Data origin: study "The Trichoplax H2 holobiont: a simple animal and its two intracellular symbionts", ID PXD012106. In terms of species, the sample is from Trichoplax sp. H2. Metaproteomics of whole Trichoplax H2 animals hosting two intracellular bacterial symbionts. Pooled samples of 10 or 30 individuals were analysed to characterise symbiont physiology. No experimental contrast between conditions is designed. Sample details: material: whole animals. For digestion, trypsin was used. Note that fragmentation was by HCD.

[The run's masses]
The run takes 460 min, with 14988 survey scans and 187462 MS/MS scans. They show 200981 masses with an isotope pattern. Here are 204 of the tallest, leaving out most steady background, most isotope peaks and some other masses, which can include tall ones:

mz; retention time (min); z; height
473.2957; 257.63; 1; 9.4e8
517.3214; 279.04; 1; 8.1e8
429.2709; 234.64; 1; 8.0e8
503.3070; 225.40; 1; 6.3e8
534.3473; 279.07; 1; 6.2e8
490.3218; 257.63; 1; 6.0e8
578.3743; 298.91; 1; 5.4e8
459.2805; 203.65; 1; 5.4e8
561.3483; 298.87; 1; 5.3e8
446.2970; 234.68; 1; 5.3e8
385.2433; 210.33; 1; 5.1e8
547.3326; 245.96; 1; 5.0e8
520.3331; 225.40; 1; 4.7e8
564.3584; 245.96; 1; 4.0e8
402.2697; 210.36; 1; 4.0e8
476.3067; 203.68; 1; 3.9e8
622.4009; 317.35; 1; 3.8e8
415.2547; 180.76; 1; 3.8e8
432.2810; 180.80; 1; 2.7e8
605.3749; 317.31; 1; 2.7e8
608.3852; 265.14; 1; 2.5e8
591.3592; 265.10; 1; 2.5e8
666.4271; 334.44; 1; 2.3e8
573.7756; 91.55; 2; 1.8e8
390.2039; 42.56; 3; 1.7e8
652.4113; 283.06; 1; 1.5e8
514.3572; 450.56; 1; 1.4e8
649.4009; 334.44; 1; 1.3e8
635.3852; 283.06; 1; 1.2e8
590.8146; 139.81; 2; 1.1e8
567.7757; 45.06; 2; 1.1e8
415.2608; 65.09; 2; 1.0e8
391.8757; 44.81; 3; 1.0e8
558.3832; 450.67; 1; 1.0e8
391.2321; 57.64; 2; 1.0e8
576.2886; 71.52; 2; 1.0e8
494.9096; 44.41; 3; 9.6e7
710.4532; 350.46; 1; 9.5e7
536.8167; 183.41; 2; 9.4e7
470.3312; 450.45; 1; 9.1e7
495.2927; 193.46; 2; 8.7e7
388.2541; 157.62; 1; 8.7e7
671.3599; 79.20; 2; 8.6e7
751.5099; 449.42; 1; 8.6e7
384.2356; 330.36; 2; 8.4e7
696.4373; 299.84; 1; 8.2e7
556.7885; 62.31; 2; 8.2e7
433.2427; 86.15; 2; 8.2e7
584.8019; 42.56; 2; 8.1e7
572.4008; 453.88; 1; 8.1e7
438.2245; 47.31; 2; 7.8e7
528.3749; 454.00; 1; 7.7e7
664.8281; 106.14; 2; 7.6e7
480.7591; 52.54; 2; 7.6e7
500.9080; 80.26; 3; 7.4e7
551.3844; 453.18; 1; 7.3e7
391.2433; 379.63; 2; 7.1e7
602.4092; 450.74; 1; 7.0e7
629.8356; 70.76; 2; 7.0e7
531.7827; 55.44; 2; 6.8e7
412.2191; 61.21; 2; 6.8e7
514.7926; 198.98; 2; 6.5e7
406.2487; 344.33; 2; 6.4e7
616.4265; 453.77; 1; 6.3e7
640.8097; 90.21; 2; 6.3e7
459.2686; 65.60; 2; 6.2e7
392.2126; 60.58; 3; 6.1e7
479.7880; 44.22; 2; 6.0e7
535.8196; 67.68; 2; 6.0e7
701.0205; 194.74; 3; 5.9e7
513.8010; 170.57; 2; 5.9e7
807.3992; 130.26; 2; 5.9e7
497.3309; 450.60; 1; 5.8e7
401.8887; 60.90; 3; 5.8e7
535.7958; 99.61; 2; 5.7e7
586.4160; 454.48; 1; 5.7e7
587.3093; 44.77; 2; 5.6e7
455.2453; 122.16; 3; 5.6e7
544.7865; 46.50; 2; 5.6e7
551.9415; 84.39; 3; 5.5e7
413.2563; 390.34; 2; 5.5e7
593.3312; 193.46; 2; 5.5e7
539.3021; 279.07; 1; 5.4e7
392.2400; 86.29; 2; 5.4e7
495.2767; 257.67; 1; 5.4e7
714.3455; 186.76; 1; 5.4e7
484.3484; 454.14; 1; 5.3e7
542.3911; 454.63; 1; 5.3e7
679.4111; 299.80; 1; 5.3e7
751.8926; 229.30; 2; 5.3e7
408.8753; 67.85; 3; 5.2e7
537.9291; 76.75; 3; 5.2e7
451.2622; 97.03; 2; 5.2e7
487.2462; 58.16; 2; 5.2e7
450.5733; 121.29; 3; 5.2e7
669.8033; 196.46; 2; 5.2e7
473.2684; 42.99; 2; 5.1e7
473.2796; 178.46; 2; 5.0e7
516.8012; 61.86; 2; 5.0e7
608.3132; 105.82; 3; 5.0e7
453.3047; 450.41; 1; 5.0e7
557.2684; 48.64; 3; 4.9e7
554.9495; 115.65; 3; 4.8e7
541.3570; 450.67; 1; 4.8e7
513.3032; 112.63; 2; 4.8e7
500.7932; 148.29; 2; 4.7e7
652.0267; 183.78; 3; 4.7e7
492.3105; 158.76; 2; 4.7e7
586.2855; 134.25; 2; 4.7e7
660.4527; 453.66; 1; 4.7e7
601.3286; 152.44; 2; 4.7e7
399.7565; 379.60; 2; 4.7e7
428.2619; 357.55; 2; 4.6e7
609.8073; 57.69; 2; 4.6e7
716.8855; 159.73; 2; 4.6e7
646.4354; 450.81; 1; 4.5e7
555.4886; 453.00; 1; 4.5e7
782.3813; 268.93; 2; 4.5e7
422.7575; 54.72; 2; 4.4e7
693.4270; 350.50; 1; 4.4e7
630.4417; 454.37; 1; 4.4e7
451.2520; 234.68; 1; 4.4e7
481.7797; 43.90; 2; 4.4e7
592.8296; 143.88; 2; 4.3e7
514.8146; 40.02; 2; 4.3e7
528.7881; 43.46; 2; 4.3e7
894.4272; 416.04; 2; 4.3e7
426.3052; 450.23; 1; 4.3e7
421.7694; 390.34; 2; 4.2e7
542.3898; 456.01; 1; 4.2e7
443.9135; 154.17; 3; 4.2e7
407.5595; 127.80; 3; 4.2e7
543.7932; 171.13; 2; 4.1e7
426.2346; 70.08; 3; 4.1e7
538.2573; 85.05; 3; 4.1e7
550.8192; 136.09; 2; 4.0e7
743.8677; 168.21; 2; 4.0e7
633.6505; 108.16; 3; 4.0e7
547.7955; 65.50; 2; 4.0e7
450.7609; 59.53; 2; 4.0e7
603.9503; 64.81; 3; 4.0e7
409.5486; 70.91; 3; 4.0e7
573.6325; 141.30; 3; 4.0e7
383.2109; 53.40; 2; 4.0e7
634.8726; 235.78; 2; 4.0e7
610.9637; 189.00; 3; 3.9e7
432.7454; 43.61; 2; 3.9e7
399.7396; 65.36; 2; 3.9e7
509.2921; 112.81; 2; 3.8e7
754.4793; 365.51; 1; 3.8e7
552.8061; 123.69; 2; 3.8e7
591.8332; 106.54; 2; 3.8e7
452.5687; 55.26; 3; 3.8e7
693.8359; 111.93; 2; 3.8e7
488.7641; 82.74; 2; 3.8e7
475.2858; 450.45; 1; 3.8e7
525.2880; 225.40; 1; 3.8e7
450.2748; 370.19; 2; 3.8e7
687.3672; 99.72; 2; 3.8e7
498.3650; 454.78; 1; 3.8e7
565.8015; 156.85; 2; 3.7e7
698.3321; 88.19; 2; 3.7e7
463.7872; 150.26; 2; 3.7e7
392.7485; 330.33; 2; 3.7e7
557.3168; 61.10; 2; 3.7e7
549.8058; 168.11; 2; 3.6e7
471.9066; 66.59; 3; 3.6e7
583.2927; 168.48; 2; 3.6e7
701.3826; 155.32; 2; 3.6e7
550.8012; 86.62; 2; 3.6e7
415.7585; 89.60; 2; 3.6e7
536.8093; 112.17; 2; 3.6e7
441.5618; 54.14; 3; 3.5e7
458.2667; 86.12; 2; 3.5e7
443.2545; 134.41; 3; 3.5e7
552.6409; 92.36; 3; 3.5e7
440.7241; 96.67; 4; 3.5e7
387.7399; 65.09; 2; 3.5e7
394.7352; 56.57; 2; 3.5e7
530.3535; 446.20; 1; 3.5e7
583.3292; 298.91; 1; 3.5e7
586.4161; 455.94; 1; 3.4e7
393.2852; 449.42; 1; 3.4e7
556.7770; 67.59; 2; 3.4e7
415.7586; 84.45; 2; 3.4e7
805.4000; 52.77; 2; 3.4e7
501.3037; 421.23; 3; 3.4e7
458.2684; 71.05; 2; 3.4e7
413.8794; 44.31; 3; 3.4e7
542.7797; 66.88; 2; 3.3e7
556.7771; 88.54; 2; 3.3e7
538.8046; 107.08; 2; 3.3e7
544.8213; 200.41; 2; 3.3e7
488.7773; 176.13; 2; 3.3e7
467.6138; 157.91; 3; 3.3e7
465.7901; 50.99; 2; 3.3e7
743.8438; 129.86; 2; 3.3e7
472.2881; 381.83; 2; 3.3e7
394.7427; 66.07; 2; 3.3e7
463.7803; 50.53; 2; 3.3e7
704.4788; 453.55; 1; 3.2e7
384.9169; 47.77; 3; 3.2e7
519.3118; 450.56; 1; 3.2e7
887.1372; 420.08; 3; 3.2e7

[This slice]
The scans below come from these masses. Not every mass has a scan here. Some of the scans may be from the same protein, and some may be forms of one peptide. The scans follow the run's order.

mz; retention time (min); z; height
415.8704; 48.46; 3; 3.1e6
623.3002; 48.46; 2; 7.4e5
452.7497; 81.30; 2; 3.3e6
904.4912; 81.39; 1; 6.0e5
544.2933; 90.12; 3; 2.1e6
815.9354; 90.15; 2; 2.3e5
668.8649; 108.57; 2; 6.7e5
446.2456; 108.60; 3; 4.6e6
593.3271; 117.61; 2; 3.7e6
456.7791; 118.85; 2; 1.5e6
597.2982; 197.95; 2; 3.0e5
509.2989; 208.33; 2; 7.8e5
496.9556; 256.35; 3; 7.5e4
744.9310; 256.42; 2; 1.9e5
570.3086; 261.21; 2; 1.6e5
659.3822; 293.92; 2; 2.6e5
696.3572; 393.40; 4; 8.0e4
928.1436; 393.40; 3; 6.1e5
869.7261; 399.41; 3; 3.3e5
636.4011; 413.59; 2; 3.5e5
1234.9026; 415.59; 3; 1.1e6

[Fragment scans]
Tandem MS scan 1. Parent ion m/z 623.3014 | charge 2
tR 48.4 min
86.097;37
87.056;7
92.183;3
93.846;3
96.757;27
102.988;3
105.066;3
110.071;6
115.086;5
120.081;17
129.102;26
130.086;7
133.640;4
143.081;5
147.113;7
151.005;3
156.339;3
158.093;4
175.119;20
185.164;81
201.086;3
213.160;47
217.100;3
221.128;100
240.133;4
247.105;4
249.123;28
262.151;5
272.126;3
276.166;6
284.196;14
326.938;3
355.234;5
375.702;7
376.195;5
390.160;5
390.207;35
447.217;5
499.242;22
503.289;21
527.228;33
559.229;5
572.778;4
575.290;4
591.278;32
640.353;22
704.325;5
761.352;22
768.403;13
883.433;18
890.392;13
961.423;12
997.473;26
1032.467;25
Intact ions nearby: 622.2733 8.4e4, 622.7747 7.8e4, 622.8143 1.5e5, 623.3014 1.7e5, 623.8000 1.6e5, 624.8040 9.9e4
Suggested sequence: TFNDQHINTR
Chance of being right: 0.99
Source protein: Coatomer subunit gamma (TRIADDRAFT_55337, B3RUL7, Trichoplax adhaerens)
Fragment annotation:
imm L/I: 86.097
imm N: 87.056
imm H: 110.071
imm F: 120.081
y1-17: 158.093
y1: 175.119
a2: 221.128
b2: 249.123
y2: 276.166
y6-18^2: 375.702
y6-17^2: 376.195
y3: 390.207
y8^2: 499.242
y4: 503.289
b9-18^2: 527.228
y9^2: 572.778
y5: 640.353
y6: 768.403
y7: 883.433
y8: 997.473

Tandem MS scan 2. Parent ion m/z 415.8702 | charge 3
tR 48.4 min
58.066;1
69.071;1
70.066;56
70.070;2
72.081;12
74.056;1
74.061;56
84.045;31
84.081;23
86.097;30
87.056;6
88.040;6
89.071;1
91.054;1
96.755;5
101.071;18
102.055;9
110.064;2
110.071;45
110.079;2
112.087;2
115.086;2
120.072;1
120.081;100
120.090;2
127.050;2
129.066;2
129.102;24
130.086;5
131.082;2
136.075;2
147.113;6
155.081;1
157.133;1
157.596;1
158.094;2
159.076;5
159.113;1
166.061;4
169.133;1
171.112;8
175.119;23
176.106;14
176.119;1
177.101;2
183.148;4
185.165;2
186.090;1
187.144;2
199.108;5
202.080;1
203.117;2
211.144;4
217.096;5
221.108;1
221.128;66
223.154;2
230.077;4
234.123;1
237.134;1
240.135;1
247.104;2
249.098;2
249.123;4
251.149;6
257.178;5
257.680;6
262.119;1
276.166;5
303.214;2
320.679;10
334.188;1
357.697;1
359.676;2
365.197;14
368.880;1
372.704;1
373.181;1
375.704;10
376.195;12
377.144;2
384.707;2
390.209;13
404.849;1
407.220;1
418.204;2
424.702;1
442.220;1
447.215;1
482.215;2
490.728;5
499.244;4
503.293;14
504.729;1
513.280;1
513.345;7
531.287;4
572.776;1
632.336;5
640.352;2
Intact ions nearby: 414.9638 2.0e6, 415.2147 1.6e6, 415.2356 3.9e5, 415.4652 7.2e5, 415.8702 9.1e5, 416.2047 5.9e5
The same neutral mass as scan 1, at another charge and at about the same time. Recurring here: that scan's b2, y1, y2, y3, y4, y5, y8^2 and y9^2.
Suggested sequence: TFNDQHINTR
Chance of being right: 0.99
Source protein: Coatomer subunit gamma (TRIADDRAFT_55337, B3RUL7, Trichoplax adhaerens)
Fragment annotation:
a1: 74.061
imm Q-17: 84.045
imm L/I: 86.097
imm N: 87.056
imm D: 88.040
imm Q: 101.071
imm H: 110.071
imm R-17: 112.087
imm F: 120.081
y1-17: 158.094
y1: 175.119
ND-28 internal: 202.080
a2: 221.128
HI-28 internal: 223.154
ND internal: 230.077
FN-28 internal: 234.123
b2: 249.123
HI internal: 251.149
FN internal: 262.119
y2: 276.166
y5^2: 320.679
y3-17: 373.181
y6-18^2: 375.704
y6-17^2: 376.195
FND internal: 377.144
y6^2: 384.707
y3: 390.209
y7^2: 442.220
y8-17^2: 490.728
y8^2: 499.244
y4: 503.293
y9^2: 572.776
y5: 640.352

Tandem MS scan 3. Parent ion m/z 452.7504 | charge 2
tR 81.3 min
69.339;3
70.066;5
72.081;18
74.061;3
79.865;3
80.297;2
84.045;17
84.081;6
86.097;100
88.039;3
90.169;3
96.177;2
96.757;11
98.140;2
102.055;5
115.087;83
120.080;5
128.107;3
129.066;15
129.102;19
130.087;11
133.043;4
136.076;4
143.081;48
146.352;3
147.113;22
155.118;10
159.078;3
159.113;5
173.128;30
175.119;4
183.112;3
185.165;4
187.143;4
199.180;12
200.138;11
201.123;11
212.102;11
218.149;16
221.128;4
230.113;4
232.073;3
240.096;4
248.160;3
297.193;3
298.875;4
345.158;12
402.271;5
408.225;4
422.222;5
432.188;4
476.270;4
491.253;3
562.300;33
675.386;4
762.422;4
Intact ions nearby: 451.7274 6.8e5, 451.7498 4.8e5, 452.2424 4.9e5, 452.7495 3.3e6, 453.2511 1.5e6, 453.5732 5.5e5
Suggested sequence: AASIC[Carbamidomethyl]ALAK
Chance of being right: 0.99
Source protein: Coatomer subunit gamma (TRIADDRAFT_55337, B3RUL7, Trichoplax adhaerens)
Fragment annotation:
imm K-17: 84.081
imm L/I: 86.097
a2: 115.087
y1-18: 129.102
y1-17: 130.087
imm C(cam): 133.043
b2: 143.081
y1: 147.113
AS internal: 159.078
y2-18: 200.138
y2-17: 201.123
b3-18: 212.102
y2: 218.149
b3: 230.113
C[Carbamidomethyl]A internal: 232.073
IC[Carbamidomethyl]A internal: 345.158
y4: 402.271
y8-18^2: 408.225
ASIC[Carbamidomethyl] internal: 432.188
y5: 562.300
y6: 675.386
y7: 762.422

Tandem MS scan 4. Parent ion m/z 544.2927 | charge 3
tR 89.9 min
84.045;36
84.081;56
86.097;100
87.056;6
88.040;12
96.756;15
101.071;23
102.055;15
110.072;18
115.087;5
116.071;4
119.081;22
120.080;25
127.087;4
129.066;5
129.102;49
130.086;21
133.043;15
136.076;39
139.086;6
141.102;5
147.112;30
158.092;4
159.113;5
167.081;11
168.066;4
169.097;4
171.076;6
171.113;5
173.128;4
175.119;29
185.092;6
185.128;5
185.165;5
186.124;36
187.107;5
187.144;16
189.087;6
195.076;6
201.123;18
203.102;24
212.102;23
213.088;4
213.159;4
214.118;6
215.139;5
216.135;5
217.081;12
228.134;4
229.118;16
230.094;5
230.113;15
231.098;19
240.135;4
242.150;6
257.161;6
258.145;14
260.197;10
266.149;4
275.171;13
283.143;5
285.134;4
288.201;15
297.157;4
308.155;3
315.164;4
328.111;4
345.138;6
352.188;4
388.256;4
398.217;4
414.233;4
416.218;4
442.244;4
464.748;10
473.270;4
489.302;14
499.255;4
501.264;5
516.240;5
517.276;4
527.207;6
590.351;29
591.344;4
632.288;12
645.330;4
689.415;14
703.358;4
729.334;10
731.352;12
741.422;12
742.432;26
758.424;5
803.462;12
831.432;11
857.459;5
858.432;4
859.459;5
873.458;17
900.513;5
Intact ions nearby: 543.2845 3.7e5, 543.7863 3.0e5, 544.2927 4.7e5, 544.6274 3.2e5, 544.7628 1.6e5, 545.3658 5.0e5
Suggested sequence: TESKADVPNVTTIQK
Chance of being right: 0.99
Source protein: Coatomer subunit gamma (TRIADDRAFT_55337, B3RUL7, Trichoplax adhaerens)
Fragment annotation:
imm E-18: 84.045
imm K-17: 84.081
imm L/I: 86.097
imm N: 87.056
imm D: 88.040
imm Q: 101.071
imm E: 102.055
y1-18: 129.102
y1-17: 130.086
y1: 147.112
a2: 203.102
b2-18: 213.088
b2: 231.098
y2-18: 257.161
y2-17: 258.145
y2: 275.171
KAD internal: 315.164
y3: 388.256
KADV internal: 414.233
y8-17^2: 442.244
y4: 489.302
b5-18: 499.255
y5: 590.351
b6: 632.288
y6: 689.415
a7: 703.358
b7: 731.352
y7: 803.462
y8: 900.513

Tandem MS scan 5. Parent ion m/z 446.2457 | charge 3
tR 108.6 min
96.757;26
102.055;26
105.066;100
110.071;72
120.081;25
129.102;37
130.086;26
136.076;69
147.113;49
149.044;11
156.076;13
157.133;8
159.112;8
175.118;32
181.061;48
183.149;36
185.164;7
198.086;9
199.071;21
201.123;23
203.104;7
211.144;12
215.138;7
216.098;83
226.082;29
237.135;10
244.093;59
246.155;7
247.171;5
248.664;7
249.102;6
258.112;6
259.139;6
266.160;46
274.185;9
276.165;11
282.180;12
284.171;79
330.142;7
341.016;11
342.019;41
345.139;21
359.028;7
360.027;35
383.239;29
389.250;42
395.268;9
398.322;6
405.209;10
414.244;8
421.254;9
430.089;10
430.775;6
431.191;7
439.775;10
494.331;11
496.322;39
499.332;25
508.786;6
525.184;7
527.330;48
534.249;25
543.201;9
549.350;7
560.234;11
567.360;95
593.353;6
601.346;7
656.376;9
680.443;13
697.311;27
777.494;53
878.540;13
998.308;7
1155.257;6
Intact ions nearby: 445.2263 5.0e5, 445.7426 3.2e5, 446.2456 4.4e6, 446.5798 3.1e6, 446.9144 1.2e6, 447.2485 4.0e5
Suggested sequence: SQNETPLALVHK
Chance of being right: 0.99
Source protein: Coatomer subunit gamma (TRIADDRAFT_55337, B3RUL7, Trichoplax adhaerens)
Fragment annotation:
imm E: 102.055
imm H: 110.071
y1-18: 129.102
y1-17: 130.086
y1: 147.113
b2-18: 198.086
b2-17: 199.071
b2: 216.098
y4^2: 248.664
y2-18: 266.160
PLA internal: 282.180
y2: 284.171
b3: 330.142
NET internal: 345.139
y3: 383.239
y7^2: 389.250
ALVH internal: 421.254
y8-18^2: 430.775
y8^2: 439.775
PLALV internal: 494.331
y4: 496.322
b5-17: 543.201
b5: 560.234
y5: 567.360
y6: 680.443
y7: 777.494
y8: 878.540

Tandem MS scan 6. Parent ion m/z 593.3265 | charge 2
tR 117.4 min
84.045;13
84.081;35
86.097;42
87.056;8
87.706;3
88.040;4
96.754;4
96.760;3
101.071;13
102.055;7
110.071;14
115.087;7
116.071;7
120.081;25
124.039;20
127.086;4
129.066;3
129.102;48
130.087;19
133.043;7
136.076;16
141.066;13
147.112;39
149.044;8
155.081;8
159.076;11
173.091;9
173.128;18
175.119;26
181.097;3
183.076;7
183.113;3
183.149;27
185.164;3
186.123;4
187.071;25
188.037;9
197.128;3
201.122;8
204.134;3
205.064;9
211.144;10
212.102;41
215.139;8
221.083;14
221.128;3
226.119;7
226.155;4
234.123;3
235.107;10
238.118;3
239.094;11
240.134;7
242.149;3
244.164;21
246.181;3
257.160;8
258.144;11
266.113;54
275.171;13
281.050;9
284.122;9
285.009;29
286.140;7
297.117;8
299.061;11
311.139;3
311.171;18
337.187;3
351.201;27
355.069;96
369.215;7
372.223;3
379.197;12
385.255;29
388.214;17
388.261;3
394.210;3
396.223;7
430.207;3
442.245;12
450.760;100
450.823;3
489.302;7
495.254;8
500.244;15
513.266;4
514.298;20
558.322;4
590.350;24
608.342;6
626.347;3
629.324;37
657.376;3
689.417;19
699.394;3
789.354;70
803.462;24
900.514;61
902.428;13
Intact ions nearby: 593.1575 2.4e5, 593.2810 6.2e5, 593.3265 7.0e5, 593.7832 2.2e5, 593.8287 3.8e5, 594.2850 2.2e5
Compared with scan 4, the neutral mass is about 445.22 Da lighter. The peaks in common include scan 4's y1, y2, y4, y5, y6, y7 and y8. Shifted by that mass: scan 4's b6 to 187.071 (b2 here), b7 to 286.140 (b3 here).
Suggested sequence: ADVPNVTTIQK
Chance of being right: 0.99
Source protein: Coatomer subunit gamma (TRIADDRAFT_55337, B3RUL7, Trichoplax adhaerens)
Fragment annotation:
imm Q-17: 84.045
imm K-17: 84.081
imm L/I: 86.097
imm N: 87.056
imm D: 88.040
imm Q: 101.071
y1-18: 129.102
y1-17: 130.087
y1: 147.112
a2: 159.076
b2: 187.071
y2-18: 257.160
a3: 258.144
y2: 275.171
b3: 286.140
VPN internal: 311.171
y8-17^2: 442.245
y8^2: 450.760
y4: 489.302
PNVTT internal: 513.266
y5: 590.350
PNVTTI internal: 626.347
y6: 689.417
y7: 803.462
y8: 900.514
Probable second peptide in the scan: EGPLC[Carbamidomethyl]DEPIR, 2+, precursor 593.28. Ions: y1 175.119, b3 284.122, y3 385.255, y4 514.298, y5 629.324, y6 789.354

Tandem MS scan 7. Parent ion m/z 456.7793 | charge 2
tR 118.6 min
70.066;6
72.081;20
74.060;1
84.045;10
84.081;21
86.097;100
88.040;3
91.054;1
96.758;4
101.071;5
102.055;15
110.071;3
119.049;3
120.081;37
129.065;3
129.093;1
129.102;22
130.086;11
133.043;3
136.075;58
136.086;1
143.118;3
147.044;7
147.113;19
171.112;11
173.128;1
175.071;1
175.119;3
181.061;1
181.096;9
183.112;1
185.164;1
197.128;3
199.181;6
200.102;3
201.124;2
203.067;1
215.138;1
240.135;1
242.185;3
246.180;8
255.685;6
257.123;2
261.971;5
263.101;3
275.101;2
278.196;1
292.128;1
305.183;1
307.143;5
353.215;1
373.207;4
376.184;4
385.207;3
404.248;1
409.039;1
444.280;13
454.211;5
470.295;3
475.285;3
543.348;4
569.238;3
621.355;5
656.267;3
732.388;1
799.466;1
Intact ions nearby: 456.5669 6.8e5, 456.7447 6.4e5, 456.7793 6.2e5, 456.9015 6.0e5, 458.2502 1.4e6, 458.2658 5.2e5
Suggested sequence: LGAQVPSLK
Chance of being right: 0.98
Source protein: Coatomer subunit gamma (TRIADDRAFT_55337, B3RUL7, Trichoplax adhaerens)
Fragment annotation:
imm P: 70.066
imm V: 72.081
imm Q-17: 84.045
imm K-17: 84.081
imm L/I: 86.097
imm Q: 101.071
y1-18: 129.102
y1-17: 130.086
a2: 143.118
y1: 147.113
b2: 171.112
GAQ internal: 257.123
y4: 444.280
y5: 543.348
y8: 799.466
Probable second peptide in the scan: LKEVLESDFC[Carbamidomethyl]K, 3+, precursor 456.57. Ions: b2 242.185, y2 307.143, y3 454.211, b4 470.295, y4 569.238, y5 656.267

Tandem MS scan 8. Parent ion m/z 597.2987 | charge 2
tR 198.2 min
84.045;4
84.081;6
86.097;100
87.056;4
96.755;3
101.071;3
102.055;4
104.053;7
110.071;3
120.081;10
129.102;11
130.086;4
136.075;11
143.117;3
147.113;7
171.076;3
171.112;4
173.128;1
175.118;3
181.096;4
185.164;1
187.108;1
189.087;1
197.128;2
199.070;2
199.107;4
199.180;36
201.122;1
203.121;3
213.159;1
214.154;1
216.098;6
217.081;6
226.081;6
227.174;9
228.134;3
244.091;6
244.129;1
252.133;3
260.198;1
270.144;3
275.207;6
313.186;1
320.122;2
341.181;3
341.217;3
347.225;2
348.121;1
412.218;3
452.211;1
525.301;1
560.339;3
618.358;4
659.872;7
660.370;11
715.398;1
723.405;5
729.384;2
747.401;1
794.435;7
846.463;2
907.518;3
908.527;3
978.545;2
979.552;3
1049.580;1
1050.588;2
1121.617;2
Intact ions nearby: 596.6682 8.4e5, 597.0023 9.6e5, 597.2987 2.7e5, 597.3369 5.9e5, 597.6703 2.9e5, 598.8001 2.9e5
Suggested sequence: TDMVEPFNLK
Chance of being right: 0.99
Source protein: Coatomer subunit gamma (TRIADDRAFT_55337, B3RUL7, Trichoplax adhaerens)
Fragment annotation:
imm E-18: 84.045
imm K-17: 84.081
imm L/I: 86.097
imm N: 87.056
imm E: 102.055
imm M: 104.053
imm F: 120.081
y1-18: 129.102
y1-17: 130.086
y1: 147.113
a2: 189.087
b2-18: 199.070
b2: 217.081
NL internal: 228.134
y2: 260.198
b3: 348.121
y5: 618.358
y6-18: 729.384
y6: 747.401
y7: 846.463

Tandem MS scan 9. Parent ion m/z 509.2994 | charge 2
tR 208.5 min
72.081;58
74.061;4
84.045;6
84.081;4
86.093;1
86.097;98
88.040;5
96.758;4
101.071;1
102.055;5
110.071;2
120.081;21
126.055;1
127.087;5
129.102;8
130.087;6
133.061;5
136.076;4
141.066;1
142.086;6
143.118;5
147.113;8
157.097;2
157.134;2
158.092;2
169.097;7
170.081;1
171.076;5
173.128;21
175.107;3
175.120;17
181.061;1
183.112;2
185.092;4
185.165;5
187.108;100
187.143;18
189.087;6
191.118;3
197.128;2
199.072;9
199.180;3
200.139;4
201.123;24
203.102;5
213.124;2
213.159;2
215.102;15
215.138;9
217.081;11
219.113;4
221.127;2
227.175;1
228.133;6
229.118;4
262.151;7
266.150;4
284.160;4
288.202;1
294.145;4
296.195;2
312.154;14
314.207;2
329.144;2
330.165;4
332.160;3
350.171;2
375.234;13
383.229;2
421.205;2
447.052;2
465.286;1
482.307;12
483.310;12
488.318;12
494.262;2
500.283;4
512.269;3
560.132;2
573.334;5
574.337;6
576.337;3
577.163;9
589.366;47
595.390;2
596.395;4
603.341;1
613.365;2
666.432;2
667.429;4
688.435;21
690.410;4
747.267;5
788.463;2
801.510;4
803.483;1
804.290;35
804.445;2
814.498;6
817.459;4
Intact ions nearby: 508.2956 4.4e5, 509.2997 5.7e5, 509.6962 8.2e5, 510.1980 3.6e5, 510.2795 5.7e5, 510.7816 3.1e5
Suggested sequence: ESIVTLLSR
Chance of being right: 0.99
Source protein: Coatomer subunit gamma (TRIADDRAFT_55337, B3RUL7, Trichoplax adhaerens)
Fragment annotation:
imm V: 72.081
imm T: 74.061
imm E-18: 84.045
imm L/I: 86.097
a1: 102.055
y1-17: 158.092
y1: 175.120
a2: 189.087
b2-18: 199.072
b2: 217.081
y2: 262.151
IVT-18 internal: 296.195
b3-18: 312.154
IVT internal: 314.207
b3: 330.165
y3: 375.234
y4: 488.318
b5-18: 512.269
y5: 589.366
y6: 688.435

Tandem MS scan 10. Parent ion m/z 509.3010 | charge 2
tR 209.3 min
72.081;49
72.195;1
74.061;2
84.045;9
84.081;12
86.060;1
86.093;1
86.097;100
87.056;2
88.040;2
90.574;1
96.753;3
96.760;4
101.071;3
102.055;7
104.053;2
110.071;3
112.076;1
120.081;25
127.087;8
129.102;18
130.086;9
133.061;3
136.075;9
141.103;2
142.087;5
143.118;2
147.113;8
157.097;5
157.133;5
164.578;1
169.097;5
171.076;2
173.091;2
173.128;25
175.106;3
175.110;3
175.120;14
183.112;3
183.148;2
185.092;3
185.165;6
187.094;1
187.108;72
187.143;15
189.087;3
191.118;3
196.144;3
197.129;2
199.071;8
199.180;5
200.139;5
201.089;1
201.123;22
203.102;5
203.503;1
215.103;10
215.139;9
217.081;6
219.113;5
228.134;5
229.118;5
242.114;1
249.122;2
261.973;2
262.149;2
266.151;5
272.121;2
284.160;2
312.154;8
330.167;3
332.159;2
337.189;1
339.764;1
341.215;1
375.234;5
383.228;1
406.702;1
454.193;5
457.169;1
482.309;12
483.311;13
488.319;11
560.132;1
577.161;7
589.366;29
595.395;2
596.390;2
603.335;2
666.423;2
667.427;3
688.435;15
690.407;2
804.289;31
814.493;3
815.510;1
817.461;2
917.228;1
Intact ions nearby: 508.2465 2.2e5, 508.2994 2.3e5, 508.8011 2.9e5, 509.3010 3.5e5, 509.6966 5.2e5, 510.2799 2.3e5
The same precursor as scan 9. Recurring here: that scan's b2, b3, y1, y2, y3, y4, y5 and y6.
Suggested sequence: ESIVTLLSR
Chance of being right: 0.99
Source protein: Coatomer subunit gamma (TRIADDRAFT_55337, B3RUL7, Trichoplax adhaerens)
Fragment annotation:
imm V: 72.081
imm T: 74.061
imm E-18: 84.045
imm L/I: 86.097
a1: 102.055
y1: 175.120
a2: 189.087
b2-18: 199.071
b2: 217.081
y2: 262.149
b3-18: 312.154
b3: 330.167
y3: 375.234
y4: 488.319
y5: 589.366
y6: 688.435

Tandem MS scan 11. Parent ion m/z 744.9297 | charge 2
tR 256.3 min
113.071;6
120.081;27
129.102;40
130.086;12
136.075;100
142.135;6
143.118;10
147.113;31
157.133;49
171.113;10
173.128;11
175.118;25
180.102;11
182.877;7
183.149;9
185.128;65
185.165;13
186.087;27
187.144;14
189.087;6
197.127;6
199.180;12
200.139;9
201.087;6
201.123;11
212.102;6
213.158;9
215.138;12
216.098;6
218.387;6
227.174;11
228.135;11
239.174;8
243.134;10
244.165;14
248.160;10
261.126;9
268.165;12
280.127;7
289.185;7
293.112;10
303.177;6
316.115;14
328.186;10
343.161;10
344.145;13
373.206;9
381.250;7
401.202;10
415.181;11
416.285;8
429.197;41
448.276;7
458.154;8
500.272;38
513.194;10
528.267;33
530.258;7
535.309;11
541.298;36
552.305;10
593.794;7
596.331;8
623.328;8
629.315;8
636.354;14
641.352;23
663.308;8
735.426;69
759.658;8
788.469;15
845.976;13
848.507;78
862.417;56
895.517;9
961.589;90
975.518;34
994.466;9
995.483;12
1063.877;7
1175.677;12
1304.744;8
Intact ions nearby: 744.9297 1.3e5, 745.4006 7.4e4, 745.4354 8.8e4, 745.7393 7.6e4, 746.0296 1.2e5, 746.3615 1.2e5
Suggested sequence: LAEDVIIVTSSLTK
Chance of being right: 0.99
Source protein: Coatomer subunit gamma (TRIADDRAFT_55337, B3RUL7, Trichoplax adhaerens)
Fragment annotation:
y1-18: 129.102
y1-17: 130.086
y1: 147.113
a2: 157.133
b2: 185.128
y2: 248.160
AED internal: 316.115
DVI internal: 328.186
EDV internal: 344.145
a4: 401.202
AEDV internal: 415.181
b4: 429.197
y4: 448.276
a5: 500.272
b5: 528.267
y5: 535.309
y6: 636.354
b6: 641.352
y7: 735.426
y8: 848.507
y9: 961.589
y11: 1175.677

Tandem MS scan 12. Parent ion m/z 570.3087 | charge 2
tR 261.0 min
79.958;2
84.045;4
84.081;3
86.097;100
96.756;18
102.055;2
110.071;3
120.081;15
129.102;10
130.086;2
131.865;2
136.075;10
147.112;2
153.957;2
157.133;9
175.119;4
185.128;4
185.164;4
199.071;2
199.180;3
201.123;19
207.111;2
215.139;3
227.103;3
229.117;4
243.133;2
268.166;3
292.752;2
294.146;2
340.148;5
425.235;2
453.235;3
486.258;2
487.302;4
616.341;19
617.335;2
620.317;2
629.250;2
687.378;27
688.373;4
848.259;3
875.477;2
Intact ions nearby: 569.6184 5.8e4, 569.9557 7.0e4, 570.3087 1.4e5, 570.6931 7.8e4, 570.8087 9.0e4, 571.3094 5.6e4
Suggested sequence: [Gln->pyro-Glu]-QDLLAEQLAR
Chance of being right: 0.90
Source protein: Coatomer subunit gamma (TRIADDRAFT_55337, B3RUL7, Trichoplax adhaerens)
Fragment annotation:
a1: 84.045
imm L/I: 86.097
imm E: 102.055
LA-28 internal: 157.133
y1: 175.119
LA internal: 185.128
a2: 199.071
DL-28 internal: 201.123
DL internal: 229.117
b3: 340.148
b4: 453.235
y4: 487.302
y5: 616.341
y6: 687.378

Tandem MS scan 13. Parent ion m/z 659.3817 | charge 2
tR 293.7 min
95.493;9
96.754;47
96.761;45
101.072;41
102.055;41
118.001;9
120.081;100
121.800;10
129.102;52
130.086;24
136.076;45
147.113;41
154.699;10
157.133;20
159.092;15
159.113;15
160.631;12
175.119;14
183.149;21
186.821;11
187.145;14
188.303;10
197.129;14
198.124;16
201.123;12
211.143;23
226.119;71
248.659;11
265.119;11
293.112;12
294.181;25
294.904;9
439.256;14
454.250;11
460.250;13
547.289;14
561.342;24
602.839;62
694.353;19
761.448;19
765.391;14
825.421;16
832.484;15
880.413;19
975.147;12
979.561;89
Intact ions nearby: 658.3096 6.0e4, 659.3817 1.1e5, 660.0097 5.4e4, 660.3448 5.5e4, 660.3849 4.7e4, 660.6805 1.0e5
Suggested sequence: IPQFASLGPLFK
Chance of being right: 0.99
Source protein: Coatomer subunit gamma (TRIADDRAFT_55337, B3RUL7, Trichoplax adhaerens)
Fragment annotation:
imm Q: 101.072
imm F: 120.081
y1-18: 129.102
y1-17: 130.086
y1: 147.113
a2: 183.149
b2: 211.143
y2: 294.181
y5: 561.342
y11^2: 602.839
y7: 761.448
y8: 832.484
y9: 979.561

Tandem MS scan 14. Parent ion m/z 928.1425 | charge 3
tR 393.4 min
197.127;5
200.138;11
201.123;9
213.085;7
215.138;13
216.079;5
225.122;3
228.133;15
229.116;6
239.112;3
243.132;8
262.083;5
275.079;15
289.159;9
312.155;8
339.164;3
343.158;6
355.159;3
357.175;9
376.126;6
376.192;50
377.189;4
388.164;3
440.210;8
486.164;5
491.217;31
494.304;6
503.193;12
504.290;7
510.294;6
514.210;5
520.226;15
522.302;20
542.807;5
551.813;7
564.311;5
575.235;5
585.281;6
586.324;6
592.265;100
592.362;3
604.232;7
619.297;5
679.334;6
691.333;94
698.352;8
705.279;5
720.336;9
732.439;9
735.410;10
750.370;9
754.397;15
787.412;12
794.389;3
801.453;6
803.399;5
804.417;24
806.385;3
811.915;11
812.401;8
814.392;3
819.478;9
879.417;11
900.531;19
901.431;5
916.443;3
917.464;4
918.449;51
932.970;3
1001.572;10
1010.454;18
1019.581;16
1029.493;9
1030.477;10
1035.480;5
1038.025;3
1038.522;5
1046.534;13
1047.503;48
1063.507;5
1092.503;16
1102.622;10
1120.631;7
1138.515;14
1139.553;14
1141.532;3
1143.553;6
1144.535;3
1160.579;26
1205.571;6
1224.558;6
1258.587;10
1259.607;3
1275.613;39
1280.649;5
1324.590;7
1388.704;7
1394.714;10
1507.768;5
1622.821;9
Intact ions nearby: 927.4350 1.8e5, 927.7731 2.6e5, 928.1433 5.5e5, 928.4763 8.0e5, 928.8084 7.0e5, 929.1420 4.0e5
Suggested sequence: VAITHPLSVTTC[Carbamidomethyl]NLDLENLVTDSNR
Chance of being right: 0.99
Source protein: Coatomer subunit gamma (TRIADDRAFT_55337, B3RUL7, Trichoplax adhaerens)
Fragment annotation:
IT-18 internal: 197.127
NL-28 internal: 200.138
LS internal: 201.123
IT internal: 215.138
LE-18 internal: 225.122
NL internal: 228.133
LD internal: 229.116
TH internal: 239.112
LE internal: 243.132
TC[Carbamidomethyl] internal: 262.083
C[Carbamidomethyl]N internal: 275.079
y2: 289.159
LEN-18 internal: 339.164
NLD internal: 343.158
LEN internal: 357.175
TC[Carbamidomethyl]N internal: 376.126
y3: 376.192
C[Carbamidomethyl]NL internal: 388.164
y4: 491.217
a5: 494.304
C[Carbamidomethyl]NLD internal: 503.193
b5-18: 504.290
b10^2: 510.294
b5: 522.302
b11-18^2: 551.813
y5-17: 575.235
y5: 592.265
y6: 691.333
b7: 732.439
b14^2: 754.397
b8-18: 801.453
b15-17^2: 803.399
y7: 804.417
b15^2: 811.915
b8: 819.478
b9-18: 900.531
y8-17: 901.431
y8: 918.449
b17^2: 932.970
b10-18: 1001.572
b10: 1019.581
y9-18: 1029.493
y9-17: 1030.477
b19-17^2: 1038.025
b19-17^2 iso1: 1038.522
b19^2: 1046.534
y9: 1047.503
b11-18: 1102.622
b11: 1120.631
y10-17: 1143.553
y10: 1160.579
y11-17: 1258.587
y11: 1275.613
b12: 1280.649
y12: 1388.704
b13: 1394.714
b14: 1507.768
b15: 1622.821

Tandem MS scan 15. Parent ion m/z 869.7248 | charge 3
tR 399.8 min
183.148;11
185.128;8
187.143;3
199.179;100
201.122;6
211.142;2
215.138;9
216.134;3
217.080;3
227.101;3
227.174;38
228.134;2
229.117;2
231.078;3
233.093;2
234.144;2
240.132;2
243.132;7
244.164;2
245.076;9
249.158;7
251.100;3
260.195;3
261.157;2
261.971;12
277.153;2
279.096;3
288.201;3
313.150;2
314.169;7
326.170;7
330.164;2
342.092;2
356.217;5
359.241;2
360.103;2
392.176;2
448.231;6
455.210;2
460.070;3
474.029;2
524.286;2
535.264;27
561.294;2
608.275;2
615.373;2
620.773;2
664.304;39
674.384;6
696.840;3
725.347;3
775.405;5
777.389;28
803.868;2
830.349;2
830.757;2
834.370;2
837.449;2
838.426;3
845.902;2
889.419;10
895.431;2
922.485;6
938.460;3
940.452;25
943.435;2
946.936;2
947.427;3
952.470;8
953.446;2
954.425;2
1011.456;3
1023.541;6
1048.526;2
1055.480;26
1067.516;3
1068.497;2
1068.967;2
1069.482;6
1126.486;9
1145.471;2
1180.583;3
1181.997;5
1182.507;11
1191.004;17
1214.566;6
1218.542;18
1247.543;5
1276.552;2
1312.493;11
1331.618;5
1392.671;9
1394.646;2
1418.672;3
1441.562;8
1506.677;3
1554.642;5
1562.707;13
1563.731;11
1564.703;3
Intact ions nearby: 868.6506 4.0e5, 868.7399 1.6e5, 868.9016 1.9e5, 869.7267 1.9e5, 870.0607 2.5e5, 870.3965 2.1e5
Suggested sequence: IIEDDEDSKGSSLYDYLESC[Carbamidomethyl]LR
Chance of being right: 0.90
Source protein: Coatomer subunit gamma (TRIADDRAFT_55337, B3RUL7, Trichoplax adhaerens)
Fragment annotation:
a2: 199.179
SL internal: 201.122
IE-28 internal: 215.138
SK internal: 216.134
ES internal: 217.080
b2: 227.174
IE internal: 243.132
ED internal: 245.076
LY-28 internal: 249.158
YD-28 internal: 251.100
LY internal: 277.153
YD internal: 279.096
y2: 288.201
LES internal: 330.164
EDD-18 internal: 342.092
b3: 356.217
EDD internal: 360.103
y3: 448.231
y4: 535.264
y5: 664.304
y6: 777.389
b7: 830.349
b15^2: 834.370
y14^2: 845.902
y15^2: 889.419
y7: 940.452
y16^2: 946.936
y17^2: 1011.456
y8: 1055.480
y18^2: 1068.967
y19^2: 1126.486
y20-18^2: 1181.997
y20-18^2 iso1: 1182.507
y20^2: 1191.004
y9: 1218.542
y21^2: 1247.543
b12: 1276.552
y10: 1331.618
y11: 1418.672
y13: 1562.707

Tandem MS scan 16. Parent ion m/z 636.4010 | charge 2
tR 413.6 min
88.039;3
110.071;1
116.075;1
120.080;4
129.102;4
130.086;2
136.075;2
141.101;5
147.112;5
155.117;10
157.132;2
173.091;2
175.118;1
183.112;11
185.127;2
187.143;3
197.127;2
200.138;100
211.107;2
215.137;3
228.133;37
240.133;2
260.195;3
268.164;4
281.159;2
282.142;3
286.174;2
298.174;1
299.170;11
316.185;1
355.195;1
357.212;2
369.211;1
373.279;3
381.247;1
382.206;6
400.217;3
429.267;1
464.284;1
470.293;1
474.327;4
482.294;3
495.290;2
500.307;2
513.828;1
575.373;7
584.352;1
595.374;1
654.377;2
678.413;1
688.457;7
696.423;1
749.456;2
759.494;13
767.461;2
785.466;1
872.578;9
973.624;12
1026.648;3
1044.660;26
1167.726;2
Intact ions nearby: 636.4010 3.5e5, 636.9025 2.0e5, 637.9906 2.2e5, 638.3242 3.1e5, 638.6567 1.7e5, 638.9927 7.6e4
Suggested sequence: NIATLAITTLLK
Chance of being right: 0.99
Source protein: Coatomer subunit gamma (TRIADDRAFT_55337, B3RUL7, Trichoplax adhaerens)
Fragment annotation:
y1-18: 129.102
y1-17: 130.086
y1: 147.112
IA-28 internal: 157.132
AT internal: 173.091
IA internal: 185.127
TL-28 internal: 187.143
TL-18 internal: 197.127
a2: 200.138
b2-17: 211.107
TL internal: 215.137
b2: 228.133
y2: 260.195
IAT-18 internal: 268.164
b3-18: 281.159
b3-17: 282.142
IAT internal: 286.174
ITT-18 internal: 298.174
b3: 299.170
ITT internal: 316.185
ATLA internal: 357.212
y3: 373.279
b4-18: 382.206
b4: 400.217
ITTL internal: 429.267
y4: 474.327
b5-18: 495.290
y10-18^2: 513.828
y5: 575.373
y6: 688.457
y7: 759.494
y8: 872.578
y9: 973.624
y10-18: 1026.648
y10: 1044.660

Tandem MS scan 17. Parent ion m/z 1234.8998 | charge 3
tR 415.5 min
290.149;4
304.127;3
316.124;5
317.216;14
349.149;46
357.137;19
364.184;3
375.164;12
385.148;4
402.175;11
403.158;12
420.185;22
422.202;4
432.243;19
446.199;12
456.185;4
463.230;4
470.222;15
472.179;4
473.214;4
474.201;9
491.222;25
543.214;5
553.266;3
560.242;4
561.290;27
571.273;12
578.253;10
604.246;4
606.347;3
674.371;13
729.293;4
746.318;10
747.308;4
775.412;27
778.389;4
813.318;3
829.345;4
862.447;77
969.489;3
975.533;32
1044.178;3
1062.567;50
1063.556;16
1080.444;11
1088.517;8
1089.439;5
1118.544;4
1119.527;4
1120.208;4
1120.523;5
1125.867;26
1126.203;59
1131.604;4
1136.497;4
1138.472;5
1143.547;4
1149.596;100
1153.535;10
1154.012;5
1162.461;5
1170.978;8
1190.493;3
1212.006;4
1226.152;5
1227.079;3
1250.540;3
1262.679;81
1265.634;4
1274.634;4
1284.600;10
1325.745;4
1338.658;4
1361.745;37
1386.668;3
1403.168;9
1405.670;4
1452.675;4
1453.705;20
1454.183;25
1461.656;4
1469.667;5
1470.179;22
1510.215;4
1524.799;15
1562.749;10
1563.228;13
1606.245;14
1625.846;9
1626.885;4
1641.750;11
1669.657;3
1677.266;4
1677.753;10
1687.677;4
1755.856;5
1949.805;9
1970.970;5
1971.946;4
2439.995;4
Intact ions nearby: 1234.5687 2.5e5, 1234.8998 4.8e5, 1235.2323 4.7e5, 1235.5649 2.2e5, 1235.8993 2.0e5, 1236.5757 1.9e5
Suggested sequence: SNFAASWEELDSEHQSEETYVLSSISTIEDAVK at M+1
Chance of being right: 0.90
Source protein: Coatomer subunit gamma (TRIADDRAFT_55337, B3RUL7, Trichoplax adhaerens)
Fragment annotation:
FAA internal: 290.149
y3: 317.216
b3: 349.149
TYV internal: 364.184
b4-18: 402.175
b4-17: 403.158
b4: 420.185
y4: 432.243
a5: 463.230
b5-18: 473.214
b5-17: 474.201
b5: 491.222
b6-18: 560.242
y5: 561.290
b6: 578.253
y6: 674.371
b7-18: 746.318
b7-17: 747.308
y7: 775.412
y8: 862.447
y9: 975.533
y10: 1062.567
b19-18^2: 1080.444
b19^2: 1089.439
y20^2: 1118.544
y11-18: 1131.604
y11: 1149.596
b20-17^2: 1162.461
b20^2: 1170.978
b21-17^2: 1212.006
b11: 1250.540
y12: 1262.679
y13: 1361.745
y26^2: 1469.667
y26^2 iso1: 1470.179
y14: 1524.799
y27^2: 1562.749
y28^2: 1606.245
y15: 1625.846
y29^2: 1641.750
y30^2: 1677.266
y18: 1970.970
b21: 2439.995

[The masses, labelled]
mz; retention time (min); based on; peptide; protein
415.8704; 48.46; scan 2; TFNDQHINTR; Coatomer subunit gamma (B3RUL7)
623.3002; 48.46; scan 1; TFNDQHINTR; Coatomer subunit gamma (B3RUL7)
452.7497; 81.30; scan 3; AASIC[Carbamidomethyl]ALAK; Coatomer subunit gamma (B3RUL7)
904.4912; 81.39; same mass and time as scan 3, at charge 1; AASIC[Carbamidomethyl]ALAK; Coatomer subunit gamma (B3RUL7)
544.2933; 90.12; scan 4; TESKADVPNVTTIQK; Coatomer subunit gamma (B3RUL7)
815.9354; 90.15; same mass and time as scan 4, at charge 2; TESKADVPNVTTIQK; Coatomer subunit gamma (B3RUL7)
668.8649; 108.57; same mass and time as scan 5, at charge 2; SQNETPLALVHK; Coatomer subunit gamma (B3RUL7)
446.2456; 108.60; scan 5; SQNETPLALVHK; Coatomer subunit gamma (B3RUL7)
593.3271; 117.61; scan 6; ADVPNVTTIQK; Coatomer subunit gamma (B3RUL7)
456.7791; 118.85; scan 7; LGAQVPSLK; Coatomer subunit gamma (B3RUL7)
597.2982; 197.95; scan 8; TDMVEPFNLK; Coatomer subunit gamma (B3RUL7)
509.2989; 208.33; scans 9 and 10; ESIVTLLSR; Coatomer subunit gamma (B3RUL7)
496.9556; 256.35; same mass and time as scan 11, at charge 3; LAEDVIIVTSSLTK; Coatomer subunit gamma (B3RUL7)
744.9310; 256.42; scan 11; LAEDVIIVTSSLTK; Coatomer subunit gamma (B3RUL7)
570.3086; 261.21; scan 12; [Gln->pyro-Glu]-QDLLAEQLAR; Coatomer subunit gamma (B3RUL7)
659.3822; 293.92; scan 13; IPQFASLGPLFK; Coatomer subunit gamma (B3RUL7)
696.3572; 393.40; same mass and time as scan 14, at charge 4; VAITHPLSVTTC[Carbamidomethyl]NLDLENLVTDSNR; Coatomer subunit gamma (B3RUL7)
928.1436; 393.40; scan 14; VAITHPLSVTTC[Carbamidomethyl]NLDLENLVTDSNR; Coatomer subunit gamma (B3RUL7)
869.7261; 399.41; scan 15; IIEDDEDSKGSSLYDYLESC[Carbamidomethyl]LR; Coatomer subunit gamma (B3RUL7)
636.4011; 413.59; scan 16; NIATLAITTLLK; Coatomer subunit gamma (B3RUL7)
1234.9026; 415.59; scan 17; SNFAASWEELDSEHQSEETYVLSSISTIEDAVK at M+1; Coatomer subunit gamma (B3RUL7)

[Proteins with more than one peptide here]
- Scans 1, 2, 3, 4, 5, 6, 7, 8, 9, 10, 11, 12, 13, 14, 15, 16 and 17: 15 peptides of Coatomer subunit gamma (TRIADDRAFT_55337, B3RUL7, Trichoplax adhaerens). These scans cover residues 34-43, 99-112, 240-261, 298-334, 473-499, 541-550, 559-573, 582-603, 741-773 and 832-843 of its 846 residues.